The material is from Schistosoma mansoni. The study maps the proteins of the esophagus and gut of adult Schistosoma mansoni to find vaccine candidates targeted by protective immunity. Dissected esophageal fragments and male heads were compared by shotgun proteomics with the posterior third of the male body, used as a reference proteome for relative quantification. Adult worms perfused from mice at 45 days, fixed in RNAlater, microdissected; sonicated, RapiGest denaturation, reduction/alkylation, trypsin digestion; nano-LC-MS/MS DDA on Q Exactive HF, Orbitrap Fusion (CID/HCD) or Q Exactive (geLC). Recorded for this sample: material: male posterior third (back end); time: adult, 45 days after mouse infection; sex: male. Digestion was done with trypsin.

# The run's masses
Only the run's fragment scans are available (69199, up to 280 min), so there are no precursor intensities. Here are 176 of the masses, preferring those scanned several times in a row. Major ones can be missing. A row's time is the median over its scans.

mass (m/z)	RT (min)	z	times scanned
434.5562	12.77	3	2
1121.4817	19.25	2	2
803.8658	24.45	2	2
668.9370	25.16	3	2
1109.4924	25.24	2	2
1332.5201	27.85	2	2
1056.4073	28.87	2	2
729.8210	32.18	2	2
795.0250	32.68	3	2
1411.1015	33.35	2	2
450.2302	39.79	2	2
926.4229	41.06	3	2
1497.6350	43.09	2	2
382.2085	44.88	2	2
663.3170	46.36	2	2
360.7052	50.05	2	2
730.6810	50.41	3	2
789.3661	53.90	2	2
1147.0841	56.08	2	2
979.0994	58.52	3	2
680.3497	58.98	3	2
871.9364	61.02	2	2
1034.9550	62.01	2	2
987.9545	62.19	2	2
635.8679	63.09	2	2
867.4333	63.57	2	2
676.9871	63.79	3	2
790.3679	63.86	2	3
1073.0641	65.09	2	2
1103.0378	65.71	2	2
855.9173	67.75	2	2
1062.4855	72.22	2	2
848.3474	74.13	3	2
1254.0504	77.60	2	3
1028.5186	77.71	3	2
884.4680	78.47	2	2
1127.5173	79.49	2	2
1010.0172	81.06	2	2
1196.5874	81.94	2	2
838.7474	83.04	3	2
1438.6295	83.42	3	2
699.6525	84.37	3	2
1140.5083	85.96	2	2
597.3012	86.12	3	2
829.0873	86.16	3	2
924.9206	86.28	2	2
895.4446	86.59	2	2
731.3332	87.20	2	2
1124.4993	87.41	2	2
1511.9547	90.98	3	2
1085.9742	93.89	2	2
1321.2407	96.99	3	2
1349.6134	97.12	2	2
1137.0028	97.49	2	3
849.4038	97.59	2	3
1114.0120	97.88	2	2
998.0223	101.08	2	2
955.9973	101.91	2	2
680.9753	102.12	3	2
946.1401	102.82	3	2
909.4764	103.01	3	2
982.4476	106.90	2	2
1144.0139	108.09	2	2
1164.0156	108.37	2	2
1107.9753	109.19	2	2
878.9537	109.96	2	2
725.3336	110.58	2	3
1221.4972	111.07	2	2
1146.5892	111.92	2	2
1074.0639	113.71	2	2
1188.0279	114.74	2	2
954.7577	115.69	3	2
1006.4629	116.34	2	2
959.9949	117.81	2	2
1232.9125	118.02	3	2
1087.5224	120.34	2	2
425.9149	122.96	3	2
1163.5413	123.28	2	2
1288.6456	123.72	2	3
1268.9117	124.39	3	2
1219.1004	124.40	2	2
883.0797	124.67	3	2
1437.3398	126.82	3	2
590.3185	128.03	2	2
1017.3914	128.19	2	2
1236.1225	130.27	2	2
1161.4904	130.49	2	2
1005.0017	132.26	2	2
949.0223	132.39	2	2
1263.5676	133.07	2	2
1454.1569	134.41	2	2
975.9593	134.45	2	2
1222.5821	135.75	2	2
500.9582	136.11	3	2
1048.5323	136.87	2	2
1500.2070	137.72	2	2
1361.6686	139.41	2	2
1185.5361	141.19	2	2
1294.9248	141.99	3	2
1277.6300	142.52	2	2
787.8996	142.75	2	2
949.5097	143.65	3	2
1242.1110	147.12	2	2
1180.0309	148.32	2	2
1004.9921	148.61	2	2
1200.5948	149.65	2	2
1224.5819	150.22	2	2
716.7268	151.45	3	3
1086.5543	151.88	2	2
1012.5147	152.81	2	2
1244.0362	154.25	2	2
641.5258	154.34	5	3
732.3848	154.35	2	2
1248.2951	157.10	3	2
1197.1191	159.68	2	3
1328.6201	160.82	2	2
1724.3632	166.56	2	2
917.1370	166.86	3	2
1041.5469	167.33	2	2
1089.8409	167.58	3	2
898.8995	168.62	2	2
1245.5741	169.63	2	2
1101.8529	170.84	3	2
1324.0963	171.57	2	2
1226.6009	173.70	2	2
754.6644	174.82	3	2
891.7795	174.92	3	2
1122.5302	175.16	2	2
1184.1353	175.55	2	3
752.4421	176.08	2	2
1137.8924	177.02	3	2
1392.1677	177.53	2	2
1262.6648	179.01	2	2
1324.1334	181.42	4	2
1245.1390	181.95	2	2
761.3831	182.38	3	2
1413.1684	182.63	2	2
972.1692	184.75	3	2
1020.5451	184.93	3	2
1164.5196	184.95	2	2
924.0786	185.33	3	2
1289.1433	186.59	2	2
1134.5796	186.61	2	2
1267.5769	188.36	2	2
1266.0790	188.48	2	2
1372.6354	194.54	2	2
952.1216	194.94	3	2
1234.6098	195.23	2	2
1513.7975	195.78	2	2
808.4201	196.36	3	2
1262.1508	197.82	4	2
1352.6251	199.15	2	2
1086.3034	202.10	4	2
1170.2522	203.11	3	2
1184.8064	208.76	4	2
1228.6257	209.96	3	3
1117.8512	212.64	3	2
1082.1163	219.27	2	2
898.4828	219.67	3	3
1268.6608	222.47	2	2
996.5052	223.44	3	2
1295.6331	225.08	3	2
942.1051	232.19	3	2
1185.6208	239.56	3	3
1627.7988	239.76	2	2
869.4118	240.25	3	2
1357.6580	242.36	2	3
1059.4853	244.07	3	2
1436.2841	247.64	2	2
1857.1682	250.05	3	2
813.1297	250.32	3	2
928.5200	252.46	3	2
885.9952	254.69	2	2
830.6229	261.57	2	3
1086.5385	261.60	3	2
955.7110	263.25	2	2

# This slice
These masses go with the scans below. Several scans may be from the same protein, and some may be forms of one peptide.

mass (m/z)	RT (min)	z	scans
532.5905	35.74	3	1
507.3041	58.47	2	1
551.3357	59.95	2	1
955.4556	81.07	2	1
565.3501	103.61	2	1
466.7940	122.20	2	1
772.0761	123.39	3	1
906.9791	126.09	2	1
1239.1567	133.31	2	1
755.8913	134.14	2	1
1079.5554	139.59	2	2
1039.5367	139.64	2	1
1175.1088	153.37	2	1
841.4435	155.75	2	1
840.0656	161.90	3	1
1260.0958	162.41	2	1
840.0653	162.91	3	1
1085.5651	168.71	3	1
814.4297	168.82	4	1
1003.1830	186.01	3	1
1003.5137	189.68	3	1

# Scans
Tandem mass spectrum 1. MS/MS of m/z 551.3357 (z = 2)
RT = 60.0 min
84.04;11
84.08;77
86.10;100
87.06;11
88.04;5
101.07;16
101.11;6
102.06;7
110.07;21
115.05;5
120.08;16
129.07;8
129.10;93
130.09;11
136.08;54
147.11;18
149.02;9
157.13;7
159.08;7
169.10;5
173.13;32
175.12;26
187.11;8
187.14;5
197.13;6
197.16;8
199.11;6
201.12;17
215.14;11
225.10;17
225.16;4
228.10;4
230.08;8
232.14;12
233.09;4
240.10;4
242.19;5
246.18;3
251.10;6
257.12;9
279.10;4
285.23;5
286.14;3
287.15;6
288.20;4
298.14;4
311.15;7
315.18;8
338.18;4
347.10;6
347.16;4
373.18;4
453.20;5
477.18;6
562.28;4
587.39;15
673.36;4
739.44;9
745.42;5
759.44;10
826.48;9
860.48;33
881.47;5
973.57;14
Labelled peaks: y1 +R 175.12, y2 +L 288.20, y5 +LVS 587.39, y7 +GD 759.44, y8 +T 860.48, y9 +L 973.57, b2 +KL 242.19, b2-NH3 225.16, a1 101.11, GDL internal 286.14, Imm-K-NH3 84.08, Imm-L/I 86.10, Imm-D 88.04
Putative peptide: KLTGDLVSLR
Assignment confidence: secure, 99%

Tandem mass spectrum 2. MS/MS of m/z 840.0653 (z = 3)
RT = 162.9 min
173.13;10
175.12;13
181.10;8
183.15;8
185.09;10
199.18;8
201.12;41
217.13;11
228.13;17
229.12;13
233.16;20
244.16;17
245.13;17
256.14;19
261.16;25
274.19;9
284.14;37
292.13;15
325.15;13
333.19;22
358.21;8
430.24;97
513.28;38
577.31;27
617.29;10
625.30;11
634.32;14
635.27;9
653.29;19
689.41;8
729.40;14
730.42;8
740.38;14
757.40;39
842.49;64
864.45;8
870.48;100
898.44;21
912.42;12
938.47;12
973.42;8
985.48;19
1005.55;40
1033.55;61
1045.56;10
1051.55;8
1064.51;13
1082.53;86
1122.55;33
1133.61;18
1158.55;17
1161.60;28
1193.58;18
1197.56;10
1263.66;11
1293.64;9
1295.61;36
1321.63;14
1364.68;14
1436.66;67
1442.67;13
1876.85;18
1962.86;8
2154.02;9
Labelled peaks: y2 +WK 333.19, y3 +P 430.24, y4 +F 577.31, y5 +Y 740.38, y7 +GT 898.44, y8 +S 985.48, y9 +P 1082.53, y10 +D 1197.56, b2 +DL 229.12, b4 +QR 513.28, b6 +PF 757.40, b7 +L 870.48, b8 +Y 1033.55, b9 +Q 1161.60, b10 +C(+57.02) 1321.63, b11 +D 1436.66, y9-H2O 1064.51, a2 201.12, a6 729.40, a7 842.49, a8 1005.55, a9 1133.61, a10 1293.64, PS internal 185.09, PF-CO internal 217.13, FL-CO internal 233.16, PF internal 245.13, PW-CO internal 256.14, FL internal 261.16, PW internal 284.14, YQ internal 292.13, PFL internal 358.21, PSGTYF internal 653.29
Putative peptide: DLQRPFLYQC(+57.02)DPSGTYFPWK
Assignment confidence: secure, 99%

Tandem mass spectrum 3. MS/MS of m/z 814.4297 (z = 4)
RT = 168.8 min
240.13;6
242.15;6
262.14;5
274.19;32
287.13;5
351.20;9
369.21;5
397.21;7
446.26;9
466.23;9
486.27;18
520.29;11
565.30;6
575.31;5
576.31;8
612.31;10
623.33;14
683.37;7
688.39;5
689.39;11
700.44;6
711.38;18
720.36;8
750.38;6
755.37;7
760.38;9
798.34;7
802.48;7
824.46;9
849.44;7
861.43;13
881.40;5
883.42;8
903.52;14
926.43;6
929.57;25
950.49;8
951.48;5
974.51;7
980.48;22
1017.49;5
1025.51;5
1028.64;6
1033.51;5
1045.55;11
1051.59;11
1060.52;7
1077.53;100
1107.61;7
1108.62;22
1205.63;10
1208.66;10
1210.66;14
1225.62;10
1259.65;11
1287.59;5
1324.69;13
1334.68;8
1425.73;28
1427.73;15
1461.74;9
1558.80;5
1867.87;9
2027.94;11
Labelled peaks: y4 520.29, y6 +AE 720.36, y7 +Y 883.42, y8 +P 980.48, y9 +P 1077.53, y10 +K 1205.63, y11 +E 1334.68, y9-NH3 1060.52, y13-NH3 1558.80, y16-NH3²⁺ 950.49, b22-NH3²⁺ 1259.65, ASQ internal 287.13, KPPY internal 486.27
Putative peptide: AASQAVKPFFYQDILQLEKPPYAETPFR
Assignment confidence: probable, 90%

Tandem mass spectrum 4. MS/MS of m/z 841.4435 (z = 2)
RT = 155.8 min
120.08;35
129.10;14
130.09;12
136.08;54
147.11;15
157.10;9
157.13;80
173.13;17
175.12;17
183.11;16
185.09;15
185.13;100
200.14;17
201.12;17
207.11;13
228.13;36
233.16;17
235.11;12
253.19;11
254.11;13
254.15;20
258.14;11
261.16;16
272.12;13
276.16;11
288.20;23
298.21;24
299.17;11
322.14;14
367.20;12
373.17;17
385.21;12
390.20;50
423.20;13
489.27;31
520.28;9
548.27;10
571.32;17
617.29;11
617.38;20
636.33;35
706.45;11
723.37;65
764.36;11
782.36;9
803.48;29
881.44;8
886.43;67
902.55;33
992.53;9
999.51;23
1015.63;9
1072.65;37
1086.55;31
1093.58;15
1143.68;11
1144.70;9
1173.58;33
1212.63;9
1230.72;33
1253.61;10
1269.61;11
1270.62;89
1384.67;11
Labelled peaks: y1 +K 147.11, y2 +E 276.16, y3 +N 390.20, y4 +V 489.27, y5 +F 636.33, y6 +S 723.37, y7 +Y 886.43, y8 +L 999.51, y9 +S 1086.55, y10 +S 1173.58, y11 +P 1270.62, y12 +N 1384.67, b2 +AL 185.13, b3 +L 298.21, y1-H2O 129.10, y1-NH3 130.09, y2-H2O 258.14, y3-NH3 373.17, y11-NH3 1253.61, a2 157.13, PS-CO internal 157.10, SL-CO internal 173.13, SL-H2O internal 183.11, PS internal 185.09, LN-CO internal 200.14, SL internal 201.12, SF-CO internal 207.11, LN internal 228.13, SF internal 235.11, PSS-H2O internal 254.11, PSS internal 272.12, PSSL internal 385.21, PSSLY internal 548.27, Imm-F 120.08, Imm-Y 136.08
Putative peptide: ALLNPSSLYSFVNEK
Assignment confidence: secure, 99%

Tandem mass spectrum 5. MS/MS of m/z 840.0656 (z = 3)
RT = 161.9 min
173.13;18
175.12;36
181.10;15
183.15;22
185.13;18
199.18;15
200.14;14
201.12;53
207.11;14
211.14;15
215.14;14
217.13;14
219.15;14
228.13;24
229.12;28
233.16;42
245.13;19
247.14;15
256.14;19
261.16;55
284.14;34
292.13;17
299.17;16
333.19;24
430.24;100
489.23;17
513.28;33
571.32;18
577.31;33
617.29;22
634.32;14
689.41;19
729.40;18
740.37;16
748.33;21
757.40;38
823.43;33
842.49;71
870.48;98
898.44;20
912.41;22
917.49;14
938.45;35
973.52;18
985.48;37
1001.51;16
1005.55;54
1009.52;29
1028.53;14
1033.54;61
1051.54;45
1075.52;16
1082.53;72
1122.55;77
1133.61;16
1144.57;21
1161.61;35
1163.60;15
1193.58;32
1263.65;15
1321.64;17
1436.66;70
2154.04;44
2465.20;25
The same precursor as scan 2. Recurring here: scan 2's b11, y2, y3, y4, y5, y7, y8 and y9.
Labelled peaks: y2 +WK 333.19, y3 +P 430.24, y4 +F 577.31, y5 +Y 740.37, y7 +GT 898.44, y8 +S 985.48, y9 +P 1082.53, b2 +DL 229.12, b4 +QR 513.28, b6 +PF 757.40, b7 +L 870.48, b8 +Y 1033.54, b9 +Q 1161.61, b10 +C(+57.02) 1321.64, b11 +D 1436.66, y3-NH3²⁺ 207.11, y19-NH3²⁺ 1193.58, b9-NH3 1144.57, a2 201.12, a6 729.40, a7 842.49, a8 1005.55, a9 1133.61, PF-CO internal 217.13, FL-CO internal 233.16, PF internal 245.13, PW-CO internal 256.14, FL internal 261.16, PW internal 284.14, YQ internal 292.13
Putative peptide: DLQRPFLYQC(+57.02)DPSGTYFPWK
Assignment confidence: secure, 99%

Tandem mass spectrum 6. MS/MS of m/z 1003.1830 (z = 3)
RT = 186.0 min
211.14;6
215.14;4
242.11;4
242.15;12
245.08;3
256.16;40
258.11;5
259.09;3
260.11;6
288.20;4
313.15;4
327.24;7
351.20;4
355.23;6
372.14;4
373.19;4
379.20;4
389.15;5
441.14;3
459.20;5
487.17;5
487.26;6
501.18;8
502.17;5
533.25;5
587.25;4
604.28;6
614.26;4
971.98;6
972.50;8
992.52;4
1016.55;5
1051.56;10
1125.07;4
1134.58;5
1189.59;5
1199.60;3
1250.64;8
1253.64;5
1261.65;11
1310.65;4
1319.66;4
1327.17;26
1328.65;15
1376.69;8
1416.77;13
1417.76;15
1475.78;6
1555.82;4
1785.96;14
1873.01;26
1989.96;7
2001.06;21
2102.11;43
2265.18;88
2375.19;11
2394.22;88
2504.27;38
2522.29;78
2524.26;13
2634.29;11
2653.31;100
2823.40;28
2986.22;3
Labelled peaks: y4 533.25, y5 +A 604.28, y9 1016.55, y13 1416.77, y17 1785.96, y18 +S 1873.01, y19 +Q 2001.06, y20 +T 2102.11, y20²⁺ 1051.56, y21 +Y 2265.18, y22 +E 2394.22, y23 +Q 2522.29, y23²⁺ 1261.65, y24 +M 2653.31, y24²⁺ 1327.17, y25²⁺ +V 1376.69, y26 +A 2823.40, b3 +IAA 256.16, b4 +V 355.23, y3-NH3 459.20, y5-NH3 587.25, y14-NH3 1555.82, y19-NH3²⁺ 992.52, y23-H2O 2504.27, a4 327.24, AAV internal 242.15, QE internal 258.11, MQ internal 260.11, AAVM internal 373.19, MQE internal 389.15, y13 13C 1417.76
Putative peptide: IAAVMQEYTQSGGVRPFGVSLLVAGWDR
Assignment confidence: secure, 99%

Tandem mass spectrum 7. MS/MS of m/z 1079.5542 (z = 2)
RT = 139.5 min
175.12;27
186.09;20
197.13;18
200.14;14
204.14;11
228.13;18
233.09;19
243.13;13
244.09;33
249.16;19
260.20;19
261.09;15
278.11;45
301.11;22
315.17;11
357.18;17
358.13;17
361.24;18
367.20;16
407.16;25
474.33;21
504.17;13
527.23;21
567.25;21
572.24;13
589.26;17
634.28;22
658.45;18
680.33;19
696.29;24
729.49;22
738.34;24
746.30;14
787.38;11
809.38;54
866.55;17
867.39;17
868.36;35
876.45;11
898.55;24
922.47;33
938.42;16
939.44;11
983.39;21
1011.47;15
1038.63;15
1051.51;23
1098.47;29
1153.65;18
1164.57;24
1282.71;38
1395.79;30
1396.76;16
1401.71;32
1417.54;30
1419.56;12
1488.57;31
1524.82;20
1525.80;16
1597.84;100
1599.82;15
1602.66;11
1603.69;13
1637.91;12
Labelled peaks: y2 +LK 260.20, y3 +T 361.24, y4 +L 474.33, y6 +AI 658.45, y7 +A 729.49, y8 +H 866.55, y10 +AT 1038.63, y11 +D 1153.65, y12 +E 1282.71, y13 +L 1395.79, y14 +E 1524.82, y15 +L 1637.91, b2 +YN 278.11, b3 +E 407.16, b5 +NL 634.28, b2-NH3 261.09, b4-NH3 504.17, b6-NH3 746.30, ENL internal 357.18, NEN internal 358.13
Putative peptide: YNENLELEDATHAAILTLK
Assignment confidence: secure, 99%
Probable co-eluting peptide: LYGNDFSVYSHSFLC(+57.02)YGK [z=2] - y2 204.14, y3 367.20, y4 527.23, y6 787.38, y8 1011.47

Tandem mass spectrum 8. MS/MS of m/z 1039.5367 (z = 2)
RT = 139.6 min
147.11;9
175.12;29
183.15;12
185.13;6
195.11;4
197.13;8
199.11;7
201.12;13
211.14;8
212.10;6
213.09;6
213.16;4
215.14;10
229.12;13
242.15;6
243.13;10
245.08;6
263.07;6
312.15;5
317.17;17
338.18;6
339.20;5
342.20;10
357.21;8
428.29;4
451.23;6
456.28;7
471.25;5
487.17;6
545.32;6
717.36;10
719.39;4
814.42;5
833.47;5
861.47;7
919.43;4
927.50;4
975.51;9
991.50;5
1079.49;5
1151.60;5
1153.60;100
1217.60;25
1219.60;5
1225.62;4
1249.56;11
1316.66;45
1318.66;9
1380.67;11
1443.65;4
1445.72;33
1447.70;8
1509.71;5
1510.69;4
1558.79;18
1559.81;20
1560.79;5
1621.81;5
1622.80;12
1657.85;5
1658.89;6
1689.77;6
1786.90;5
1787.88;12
Labelled peaks: y1 +R 175.12, y4 +AIW 545.32, y8 991.50, y10 +PE 1217.60, y11 +Y 1380.67, y12 +E 1509.71, y13 +L 1622.80, y16²⁺ +VEV 975.51, b3 +KVE 357.21, b4 +V 456.28, b7 +LEY 861.47, y7-CH4SO 814.42, y8-CH4SO 927.50, y10-CH4SO 1153.60, y11-CH4SO 1316.66, y13-CH4SO 1558.79, y14-CH4SO 1657.85, y15-CH4SO 1786.90, b2-NH3 211.14, b3-H2O 339.20, b8-NH3²⁺ 471.25, a4 428.29, a7 833.47, EVL internal 342.20
Putative peptide: KVEVLEYPELGM(+15.99)EAIWR
Assignment confidence: secure, 99%

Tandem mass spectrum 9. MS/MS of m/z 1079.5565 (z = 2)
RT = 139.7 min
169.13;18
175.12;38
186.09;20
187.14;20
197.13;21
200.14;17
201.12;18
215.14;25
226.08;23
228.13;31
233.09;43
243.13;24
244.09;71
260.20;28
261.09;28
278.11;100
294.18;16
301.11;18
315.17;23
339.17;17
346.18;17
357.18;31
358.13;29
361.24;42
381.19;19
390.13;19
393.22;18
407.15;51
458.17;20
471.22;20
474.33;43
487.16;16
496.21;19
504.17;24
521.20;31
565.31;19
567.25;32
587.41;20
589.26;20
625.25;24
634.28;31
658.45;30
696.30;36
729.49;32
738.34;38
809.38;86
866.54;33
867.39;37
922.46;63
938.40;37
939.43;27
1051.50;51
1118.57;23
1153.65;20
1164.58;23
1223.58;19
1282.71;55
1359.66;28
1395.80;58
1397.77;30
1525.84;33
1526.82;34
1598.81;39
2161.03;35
The same precursor as scan 7 and at about the same time. Recurring here: scan 7's y3, y4, y6, y7, y8, y11, y12 and y13.
Labelled peaks: y2 +LK 260.20, y3 +T 361.24, y4 +L 474.33, y5 +I 587.41, y6 +A 658.45, y7 +A 729.49, y8 +H 866.54, y11 +DAT 1153.65, y12 +E 1282.71, y13 +L 1395.80, b2 +YN 278.11, b3 +E 407.15, b4 +N 521.20, b5 +L 634.28, b2-NH3 261.09, b3-NH3 390.13, b4-NH3 504.17, ENL-H2O internal 339.17, ENL internal 357.18, NEN internal 358.13, ATHA internal 381.19, HAAI internal 393.22, NENL internal 471.22
Putative peptide: YNENLELEDATHAAILTLK
Assignment confidence: secure, 99%

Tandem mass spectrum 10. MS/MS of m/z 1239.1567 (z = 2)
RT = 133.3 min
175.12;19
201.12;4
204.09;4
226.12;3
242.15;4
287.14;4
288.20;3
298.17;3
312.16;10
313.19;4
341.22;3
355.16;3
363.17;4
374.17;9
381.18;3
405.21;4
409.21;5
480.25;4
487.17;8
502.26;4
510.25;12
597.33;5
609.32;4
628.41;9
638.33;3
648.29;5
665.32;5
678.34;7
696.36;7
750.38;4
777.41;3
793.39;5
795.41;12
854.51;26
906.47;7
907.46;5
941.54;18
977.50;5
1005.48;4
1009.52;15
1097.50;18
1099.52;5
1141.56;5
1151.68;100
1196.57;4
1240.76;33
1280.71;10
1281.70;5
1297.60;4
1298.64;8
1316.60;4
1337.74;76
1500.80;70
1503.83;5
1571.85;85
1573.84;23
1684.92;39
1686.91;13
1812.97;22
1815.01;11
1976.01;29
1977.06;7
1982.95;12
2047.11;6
Labelled peaks: y1 +R 175.12, y2 +I 288.20, y5 +QLV 628.41, y7 +PE 854.51, y8 +S 941.54, y10 +PI 1151.68, y11 +E 1280.71, y12 +G 1337.74, y13 +Y 1500.80, y14 +A 1571.85, y15 +L 1684.92, y16 +Q 1812.97, y17 +Y 1976.01, y18 +A 2047.11, b5 502.26, b6 +Y 665.32, b7 +Q 793.39, b8 +L 906.47, b9 +A 977.50, y14-H2O²⁺ 777.41, b6-NH3 648.29, IS internal 201.12, QL internal 242.15, SQA internal 287.14, PIS internal 298.17, QLA internal 313.19, QLV internal 341.22, PEQ internal 355.16, QAY internal 363.17, SSQA internal 374.17, YQL internal 405.21
Putative peptide: KSSQAYQLAYGEPISPEQLVIR
Assignment confidence: secure, 99%

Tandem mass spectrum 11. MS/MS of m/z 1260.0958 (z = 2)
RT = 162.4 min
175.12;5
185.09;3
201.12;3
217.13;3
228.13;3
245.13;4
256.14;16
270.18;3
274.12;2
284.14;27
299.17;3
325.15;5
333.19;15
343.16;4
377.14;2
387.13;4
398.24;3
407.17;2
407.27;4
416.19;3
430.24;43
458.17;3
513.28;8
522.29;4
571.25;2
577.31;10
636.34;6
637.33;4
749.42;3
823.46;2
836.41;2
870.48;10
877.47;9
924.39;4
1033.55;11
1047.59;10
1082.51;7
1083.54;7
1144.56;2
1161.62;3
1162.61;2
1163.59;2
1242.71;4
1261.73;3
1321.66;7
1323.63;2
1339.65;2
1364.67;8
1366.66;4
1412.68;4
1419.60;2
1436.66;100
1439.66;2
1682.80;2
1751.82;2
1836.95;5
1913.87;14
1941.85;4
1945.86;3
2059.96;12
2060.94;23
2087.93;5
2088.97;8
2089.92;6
Labelled peaks: y2 +WK 333.19, y3 +P 430.24, y4 +F 577.31, y9 1082.51, b4 513.28, b7 +PFL 870.48, b8 +Y 1033.55, b9 +Q 1161.62, b10 +C(+57.02) 1321.66, b11 +D 1436.66, b16 1941.85, b17 +F 2088.97, b9-NH3 1144.56, a2 201.12, a17 2060.94, PS internal 185.09, PF-CO internal 217.13, PF internal 245.13, PW-CO internal 256.14, PW internal 284.14, PSGT internal 343.16
Putative peptide: DLQRPFLYQC(+57.02)DPSGTYFPWK at M+1
Assignment confidence: probable, 90%

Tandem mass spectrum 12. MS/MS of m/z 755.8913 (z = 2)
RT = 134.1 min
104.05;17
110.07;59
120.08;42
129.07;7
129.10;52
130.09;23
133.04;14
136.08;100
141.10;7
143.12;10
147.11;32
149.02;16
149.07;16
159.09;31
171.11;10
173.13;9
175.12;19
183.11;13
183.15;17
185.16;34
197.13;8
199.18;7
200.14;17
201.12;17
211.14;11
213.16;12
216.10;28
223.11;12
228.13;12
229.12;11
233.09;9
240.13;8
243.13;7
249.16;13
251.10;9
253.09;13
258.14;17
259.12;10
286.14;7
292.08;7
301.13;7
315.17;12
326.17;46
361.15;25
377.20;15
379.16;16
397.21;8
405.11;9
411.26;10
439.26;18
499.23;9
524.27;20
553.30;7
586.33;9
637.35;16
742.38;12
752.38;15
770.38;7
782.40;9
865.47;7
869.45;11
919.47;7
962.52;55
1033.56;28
Labelled peaks: y1 +K 147.11, y3 +TE 377.20, y4 +F 524.27, y5 +L 637.35, y6 +D 752.38, y7 +L 865.47, y8 +P 962.52, y9 +A 1033.56, b2 +YS 251.10, b3 +Q 379.16, y1-H2O 129.10, y1-NH3 130.09, y2-H2O 258.14, b2-H2O 233.09, b3-H2O 361.15, a2 223.11, PLD internal 326.17, APLD internal 397.21, PLDL internal 439.26, Imm-F 120.08, Imm-Y 136.08
Putative peptide: YSQVAPLDLFTEK
Assignment confidence: secure, 99%

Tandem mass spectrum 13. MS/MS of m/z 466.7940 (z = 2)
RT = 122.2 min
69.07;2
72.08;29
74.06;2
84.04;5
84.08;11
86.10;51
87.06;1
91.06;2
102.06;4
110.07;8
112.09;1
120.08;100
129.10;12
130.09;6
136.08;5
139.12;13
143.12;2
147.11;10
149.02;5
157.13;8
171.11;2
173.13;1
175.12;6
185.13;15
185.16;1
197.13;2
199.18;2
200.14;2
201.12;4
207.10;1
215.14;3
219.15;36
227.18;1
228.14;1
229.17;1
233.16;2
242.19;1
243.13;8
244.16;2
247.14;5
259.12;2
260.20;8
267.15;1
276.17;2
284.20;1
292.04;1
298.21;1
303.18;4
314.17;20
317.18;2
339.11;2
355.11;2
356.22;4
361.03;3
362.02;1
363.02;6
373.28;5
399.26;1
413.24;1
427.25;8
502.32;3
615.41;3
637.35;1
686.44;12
Labelled peaks: y1 +K 147.11, y2 +L 260.20, y3 +L 373.28, y4 +E 502.32, y5 +L 615.41, y6 +A 686.44, b2 +FV 247.14, y1-H2O 129.10, y1-NH3 130.09, y2-H2O 242.19, a2 219.15, VA-CO internal 143.12, AL-CO internal 157.13, VA internal 171.11, AL internal 185.13, LL-CO internal 199.18, LE-CO internal 215.14, LL internal 227.18, LE internal 243.13, VAL internal 284.20, ALE internal 314.17, LEL internal 356.22, VALE internal 413.24, ALEL internal 427.25, Imm-V 72.08, Imm-E-H2O 84.04, Imm-K-NH3 84.08, Imm-L/I 86.10, Imm-E 102.06, Imm-F 120.08
Putative peptide: FVALELLK
Assignment confidence: secure, 99%

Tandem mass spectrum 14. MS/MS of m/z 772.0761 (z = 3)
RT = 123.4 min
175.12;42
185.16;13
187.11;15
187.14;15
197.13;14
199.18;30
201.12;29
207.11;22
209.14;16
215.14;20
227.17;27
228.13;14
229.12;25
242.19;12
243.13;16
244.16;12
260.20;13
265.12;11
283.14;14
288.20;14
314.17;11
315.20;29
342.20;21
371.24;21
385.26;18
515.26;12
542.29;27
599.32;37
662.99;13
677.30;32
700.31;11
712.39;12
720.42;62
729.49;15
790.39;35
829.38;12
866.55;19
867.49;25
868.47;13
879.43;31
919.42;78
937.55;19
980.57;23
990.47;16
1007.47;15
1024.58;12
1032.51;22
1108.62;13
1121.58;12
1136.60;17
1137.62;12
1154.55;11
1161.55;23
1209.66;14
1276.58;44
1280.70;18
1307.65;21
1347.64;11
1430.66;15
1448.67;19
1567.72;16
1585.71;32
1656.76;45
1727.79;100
Against scan 9, the neutral mass is about 156.11 Da heavier. Recurring here: that scan's y2, y7 and y8. Moved by the same mass: scan 9's b4 to 677.30 (b5 here), b5 to 790.39 (b6 here).
Labelled peaks: y2 +LK 260.20, y7 729.49, y8 +H 866.55, b5 677.30, b6 +L 790.39, b7 +E 919.42, b8 +L 1032.51, b9 +E 1161.55, b10 +D 1276.58, b11 +A 1347.64, b12 +T 1448.67, b13 +H 1585.71, b14 +A 1656.76, b15 +A 1727.79, y2-H2O 242.19, y16-H2O²⁺ 867.49, b12-H2O 1430.66, b13-H2O 1567.72
Putative peptide: RYNENLELEDATHAAILTLK
Assignment confidence: secure, 99%

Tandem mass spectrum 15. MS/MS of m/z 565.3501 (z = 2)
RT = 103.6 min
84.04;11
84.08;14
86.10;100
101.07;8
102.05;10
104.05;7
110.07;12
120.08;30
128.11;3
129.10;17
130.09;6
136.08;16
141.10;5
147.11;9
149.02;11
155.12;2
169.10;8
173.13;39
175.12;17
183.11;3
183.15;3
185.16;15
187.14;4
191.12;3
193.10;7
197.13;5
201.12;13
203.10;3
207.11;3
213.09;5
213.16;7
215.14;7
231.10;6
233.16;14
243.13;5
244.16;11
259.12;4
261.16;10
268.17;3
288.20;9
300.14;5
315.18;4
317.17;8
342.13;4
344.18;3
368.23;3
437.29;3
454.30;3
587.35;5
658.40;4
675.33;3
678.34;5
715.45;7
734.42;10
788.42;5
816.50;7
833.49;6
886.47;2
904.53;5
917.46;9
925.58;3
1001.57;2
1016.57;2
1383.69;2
Labelled peaks: y1 +R 175.12, y7 715.45, y8 +T 816.50, b2 +LS 201.12, b2-H2O 183.11, a2 173.13, Imm-L/I 86.10
Putative peptide: LSLTGTLVVAR
Assignment confidence: probable, 90%

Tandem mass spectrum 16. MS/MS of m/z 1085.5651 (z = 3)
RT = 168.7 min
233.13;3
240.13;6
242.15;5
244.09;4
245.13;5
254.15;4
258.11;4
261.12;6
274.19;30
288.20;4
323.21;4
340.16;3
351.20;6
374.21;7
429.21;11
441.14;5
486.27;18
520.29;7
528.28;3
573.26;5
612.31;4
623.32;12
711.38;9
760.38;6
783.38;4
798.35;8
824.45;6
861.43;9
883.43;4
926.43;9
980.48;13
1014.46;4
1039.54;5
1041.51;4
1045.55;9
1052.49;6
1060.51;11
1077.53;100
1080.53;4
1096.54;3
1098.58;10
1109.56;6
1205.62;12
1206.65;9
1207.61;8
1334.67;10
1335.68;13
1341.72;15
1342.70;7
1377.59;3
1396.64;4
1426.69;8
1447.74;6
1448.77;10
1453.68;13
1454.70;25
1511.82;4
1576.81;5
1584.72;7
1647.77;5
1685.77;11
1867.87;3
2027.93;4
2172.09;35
The same neutral mass as scan 3, at another charge and at about the same time. Shared peaks include scan 3's y4, y7, y8, y9, y10 and y11.
Labelled peaks: y4 520.29, y7 +YAE 883.43, y8 +P 980.48, y9 +P 1077.53, y10 +K 1205.62, y11 +E 1334.67, y12 +L 1447.74, b5 429.21, b6 +V 528.28, y9-NH3 1060.51, b4-H2O 340.16, KPP internal 323.21, KPPY internal 486.27, PFFYQD internal 798.35, y11 13C 1335.68
Putative peptide: AASQAVKPFFYQDILQLEKPPYAETPFR
Assignment confidence: probable, 90%

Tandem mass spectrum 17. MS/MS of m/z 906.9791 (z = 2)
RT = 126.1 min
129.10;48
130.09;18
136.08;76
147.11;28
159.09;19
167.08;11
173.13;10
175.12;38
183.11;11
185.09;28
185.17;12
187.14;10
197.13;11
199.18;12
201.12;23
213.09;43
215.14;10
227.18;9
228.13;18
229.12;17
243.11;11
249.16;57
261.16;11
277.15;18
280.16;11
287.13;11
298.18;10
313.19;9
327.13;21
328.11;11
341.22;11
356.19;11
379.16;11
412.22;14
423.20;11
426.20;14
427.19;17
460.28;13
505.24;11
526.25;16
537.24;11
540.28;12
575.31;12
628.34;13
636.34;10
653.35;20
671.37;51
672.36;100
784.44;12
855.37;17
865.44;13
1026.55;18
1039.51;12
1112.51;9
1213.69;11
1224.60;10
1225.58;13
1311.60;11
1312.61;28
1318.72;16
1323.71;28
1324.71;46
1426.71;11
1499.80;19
Labelled peaks: y1 +K 147.11, y4 +DVV 460.28, y6 +PN 671.37, y7 +L 784.44, y9 +NQ 1026.55, y12 +PSL 1323.71, b2 +YL 277.15, y1-H2O 129.10, y1-NH3 130.09, y6-H2O 653.35, b3-H2O 356.19, a2 249.16, PSL-H2O internal 280.16, PSL internal 298.18, PND internal 327.13, PSLN internal 412.22, PNDV internal 426.20, PSLNQ internal 540.28, Imm-Y 136.08, y12 13C 1324.71
Putative peptide: YLPDPSLNQLPNDVVK at M+1
Assignment confidence: favoured, 70%

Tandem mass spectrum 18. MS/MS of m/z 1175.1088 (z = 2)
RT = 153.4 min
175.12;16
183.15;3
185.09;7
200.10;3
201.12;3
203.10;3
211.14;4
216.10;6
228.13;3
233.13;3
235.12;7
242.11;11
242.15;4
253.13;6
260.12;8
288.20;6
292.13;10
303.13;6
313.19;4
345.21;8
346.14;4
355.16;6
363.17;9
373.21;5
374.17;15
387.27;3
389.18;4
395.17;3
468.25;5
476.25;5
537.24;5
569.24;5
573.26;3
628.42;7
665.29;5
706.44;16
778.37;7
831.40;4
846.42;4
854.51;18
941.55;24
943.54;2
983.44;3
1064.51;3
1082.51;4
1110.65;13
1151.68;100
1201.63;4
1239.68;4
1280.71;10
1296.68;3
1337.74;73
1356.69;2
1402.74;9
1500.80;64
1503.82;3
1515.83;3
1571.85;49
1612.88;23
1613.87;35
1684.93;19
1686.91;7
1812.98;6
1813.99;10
Against scan 10, this peptide measures about 128.10 Da lighter. Recurring here: scan 10's y8, y10, y11, y12, y13, y14, y15 and y16. Shifted by that mass: scan 10's b5 to 374.17 (b4 here), b6 to 537.24 (b5 here), b7 to 665.29 (b6 here), b8 to 778.37 (b7 here).
Labelled peaks: y1 +R 175.12, y2 +I 288.20, y3 +V 387.27, y5 +QL 628.42, y7 +PE 854.51, y8 +S 941.55, y10 +PI 1151.68, y11 +E 1280.71, y12 +G 1337.74, y13 +Y 1500.80, y14 +A 1571.85, y15 +L 1684.93, y16 +Q 1812.98, b3 +SSQ 303.13, b4 +A 374.17, b5 +Y 537.24, b6 +Q 665.29, b7 +L 778.37, b8-H2O 831.40, PI-CO internal 183.15, SP internal 185.09, QA internal 200.10, IS internal 201.12, PI internal 211.14, SQ internal 216.10, QL internal 242.15, YQ internal 292.13, QLA internal 313.19, PEQ internal 355.16, QAY internal 363.17, PEQL internal 468.25, AYQL internal 476.25, y16 13C 1813.99
Putative peptide: SSQAYQLAYGEPISPEQLVIR
Assignment confidence: secure, 99%

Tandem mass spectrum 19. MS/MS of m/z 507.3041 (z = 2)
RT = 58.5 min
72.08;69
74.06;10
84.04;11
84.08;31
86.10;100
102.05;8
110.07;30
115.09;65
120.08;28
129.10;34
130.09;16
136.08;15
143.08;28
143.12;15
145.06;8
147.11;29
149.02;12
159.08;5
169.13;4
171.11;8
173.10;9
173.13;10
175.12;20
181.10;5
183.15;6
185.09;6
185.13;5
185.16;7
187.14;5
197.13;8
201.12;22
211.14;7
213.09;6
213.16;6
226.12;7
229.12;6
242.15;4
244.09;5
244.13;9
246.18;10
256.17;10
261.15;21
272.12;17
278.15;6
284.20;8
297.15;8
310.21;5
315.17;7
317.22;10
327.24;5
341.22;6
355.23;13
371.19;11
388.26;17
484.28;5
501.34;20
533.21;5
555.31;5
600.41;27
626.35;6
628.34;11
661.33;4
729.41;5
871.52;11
Labelled peaks: y1 +K 147.11, y2 +V 246.18, y3 +A 317.22, y4 +A 388.26, y5 +L 501.34, y6 +V 600.41, y9 +N(+0.98)GV 871.52, b2 +AA 143.08, b7 626.35, y1-H2O 129.10, y1-NH3 130.09, a2 115.09, AV-CO internal 143.12, AV internal 171.11, LA internal 185.13, VL-CO internal 185.16, VL internal 213.16, AAV internal 242.15, AN(+0.98)G internal 244.09, GVV internal 256.17, N(+0.98)GV internal 272.12, VLA internal 284.20, VLAA internal 355.23, N(+0.98)GVV internal 371.19, Imm-V 72.08, Imm-K-NH3 84.08, Imm-L/I 86.10
Putative peptide: AAN(+0.98)GVVLAAVK
Assignment confidence: secure, 98%

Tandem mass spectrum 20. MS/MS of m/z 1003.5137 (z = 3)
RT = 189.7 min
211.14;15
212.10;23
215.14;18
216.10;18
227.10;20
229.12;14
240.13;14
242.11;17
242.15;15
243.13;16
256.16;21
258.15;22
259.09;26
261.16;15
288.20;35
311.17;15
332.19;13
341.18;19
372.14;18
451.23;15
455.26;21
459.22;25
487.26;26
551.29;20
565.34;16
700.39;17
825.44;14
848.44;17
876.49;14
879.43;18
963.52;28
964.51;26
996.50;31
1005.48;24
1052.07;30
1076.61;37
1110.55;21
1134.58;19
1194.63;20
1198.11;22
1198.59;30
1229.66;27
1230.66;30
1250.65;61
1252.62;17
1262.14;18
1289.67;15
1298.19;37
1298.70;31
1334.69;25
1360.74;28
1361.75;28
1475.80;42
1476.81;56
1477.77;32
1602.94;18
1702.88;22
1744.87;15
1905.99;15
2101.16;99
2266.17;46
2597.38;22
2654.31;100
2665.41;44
Labelled peaks: y21 2266.17, y22²⁺ +E 1198.11, y23²⁺ +Q 1262.14, y24 +M 2654.31, b3 +IAA 256.16, b19²⁺ 996.50, y13-H2O²⁺ 700.39, b24-NH3²⁺ 1229.66
Putative peptide: IAAVMQEYTQSGGVRPFGVSLLVAGWDR(+0.98)
Assignment confidence: outside chance, 35%
Also possible: ASTVAFLVVEAADEEPKGPTFLTFPQSR at M+1 (outside chance, 15%)
More than one sequence is compatible with the scan.

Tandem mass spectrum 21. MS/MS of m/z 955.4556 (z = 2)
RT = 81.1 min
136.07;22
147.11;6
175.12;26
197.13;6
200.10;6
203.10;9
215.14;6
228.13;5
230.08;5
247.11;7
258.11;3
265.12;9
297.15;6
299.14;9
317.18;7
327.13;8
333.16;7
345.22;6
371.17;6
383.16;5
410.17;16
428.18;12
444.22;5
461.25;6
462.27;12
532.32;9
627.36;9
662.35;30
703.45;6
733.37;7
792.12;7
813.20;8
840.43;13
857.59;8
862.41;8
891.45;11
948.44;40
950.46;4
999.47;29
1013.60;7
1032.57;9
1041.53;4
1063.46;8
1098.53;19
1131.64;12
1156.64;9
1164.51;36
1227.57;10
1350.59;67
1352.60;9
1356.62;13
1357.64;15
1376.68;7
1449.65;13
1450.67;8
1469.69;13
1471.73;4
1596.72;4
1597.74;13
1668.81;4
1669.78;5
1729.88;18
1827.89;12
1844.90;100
Labelled peaks: y1 +R 175.12, y4 +SIS 462.27, y6 +AE 662.35, y9 +GND 948.44, y10 +D 1063.46, y11 +T 1164.51, y12 +W 1350.59, y13 +V 1449.65, y14 +F 1596.72, b4 461.25, b3-NH3 297.15, b4-NH3 444.22, GQF internal 333.16
Putative peptide: KGQFVWTDGNDAESISR
Assignment confidence: secure, 99%

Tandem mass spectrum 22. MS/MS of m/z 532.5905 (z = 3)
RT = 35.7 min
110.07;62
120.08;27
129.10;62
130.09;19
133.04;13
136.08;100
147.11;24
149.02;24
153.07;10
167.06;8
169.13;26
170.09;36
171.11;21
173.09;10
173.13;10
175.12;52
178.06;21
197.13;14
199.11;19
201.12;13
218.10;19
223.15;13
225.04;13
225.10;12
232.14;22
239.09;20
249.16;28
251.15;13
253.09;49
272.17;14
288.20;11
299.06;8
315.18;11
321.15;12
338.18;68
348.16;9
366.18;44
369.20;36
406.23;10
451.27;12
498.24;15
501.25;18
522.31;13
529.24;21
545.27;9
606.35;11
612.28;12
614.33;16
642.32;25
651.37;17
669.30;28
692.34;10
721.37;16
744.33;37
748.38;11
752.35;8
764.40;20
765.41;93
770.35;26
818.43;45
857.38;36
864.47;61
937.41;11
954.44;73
Labelled peaks: y1 +R 175.12, y2 +G 232.14, y3 +H 369.20, y4 +E 498.24, y5 +N 612.28, y6 +G 669.30, y7 +T 770.35, y8 +S 857.38, y9 +P 954.44, b4 529.24, b5 +L 642.32, y7-H2O 752.35, y9-NH3 937.41, b6-H2O 721.37, a2 249.16, a4 501.25, a5 614.33, LDH internal 366.18, Imm-H 110.07, Imm-Y 136.08
Putative peptide: YLDHLPSTGNEHGR
Assignment confidence: secure, 99%

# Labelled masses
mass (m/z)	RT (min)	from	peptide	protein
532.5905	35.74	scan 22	YLDHLPSTGNEHGR	fumarate hydratase (G4VB23)
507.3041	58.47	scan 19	AAN(+0.98)GVVLAAVK	Proteasome subunit alpha type (A0A3Q0KH81)
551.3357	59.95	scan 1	KLTGDLVSLR	fumarate hydratase (G4VB23)
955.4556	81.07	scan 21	KGQFVWTDGNDAESISR	fumarate hydratase (G4VB23)
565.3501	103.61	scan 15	LSLTGTLVVAR	fumarate hydratase (G4VB23)
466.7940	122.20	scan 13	FVALELLK	fumarate hydratase (G4VB23)
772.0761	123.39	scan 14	RYNENLELEDATHAAILTLK	Proteasome subunit alpha type (A0A3Q0KH81)
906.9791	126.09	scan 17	YLPDPSLNQLPNDVVK at M+1 (uncertain)	fumarate hydratase (G4VB23), if the peptide is right
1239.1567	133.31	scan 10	KSSQAYQLAYGEPISPEQLVIR	Proteasome subunit alpha type (A0A3Q0KH81)
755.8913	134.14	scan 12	YSQVAPLDLFTEK	fumarate hydratase (G4VB23)
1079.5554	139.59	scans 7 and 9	YNENLELEDATHAAILTLK	Proteasome subunit alpha type (A0A3Q0KH81)
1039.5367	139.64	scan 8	KVEVLEYPELGM(+15.99)EAIWR	fumarate hydratase (G4VB23)
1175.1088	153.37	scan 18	SSQAYQLAYGEPISPEQLVIR	Proteasome subunit alpha type (A0A3Q0KH81)
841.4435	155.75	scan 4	ALLNPSSLYSFVNEK	fumarate hydratase (G4VB23)
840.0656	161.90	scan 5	DLQRPFLYQC(+57.02)DPSGTYFPWK	Proteasome subunit alpha type (A0A3Q0KH81)
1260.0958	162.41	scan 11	DLQRPFLYQC(+57.02)DPSGTYFPWK at M+1	Proteasome subunit alpha type (A0A3Q0KH81)
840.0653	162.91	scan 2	DLQRPFLYQC(+57.02)DPSGTYFPWK	Proteasome subunit alpha type (A0A3Q0KH81)
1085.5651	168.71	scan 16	AASQAVKPFFYQDILQLEKPPYAETPFR	fumarate hydratase (G4VB23)
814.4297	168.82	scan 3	AASQAVKPFFYQDILQLEKPPYAETPFR	fumarate hydratase (G4VB23)
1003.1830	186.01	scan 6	IAAVMQEYTQSGGVRPFGVSLLVAGWDR	Proteasome subunit alpha type (A0A3Q0KH81)
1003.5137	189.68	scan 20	IAAVMQEYTQSGGVRPFGVSLLVAGWDR(+0.98) (only a guess)	Proteasome subunit alpha type (A0A3Q0KH81), if the peptide is right

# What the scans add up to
- Scans 1, 3, 4, 8, 12, 13, 15, 16, 21 and 22: 9 peptides of fumarate hydratase (G4VB23). These scans cover residues 24-61, 114-121, 146-162, 175-187, 230-244, 281-294, 412-422 and 528-544 of its 570 residues. Scan 17 may belong here too.
- Scans 2, 5, 6, 7, 9, 10, 11, 14, 18 and 19: 7 peptides of Proteasome subunit alpha type (A0A3Q0KH81). These scans cover residues 39-49, 91-160 and 178-197 of its 235 residues. Scan 20 may belong here too.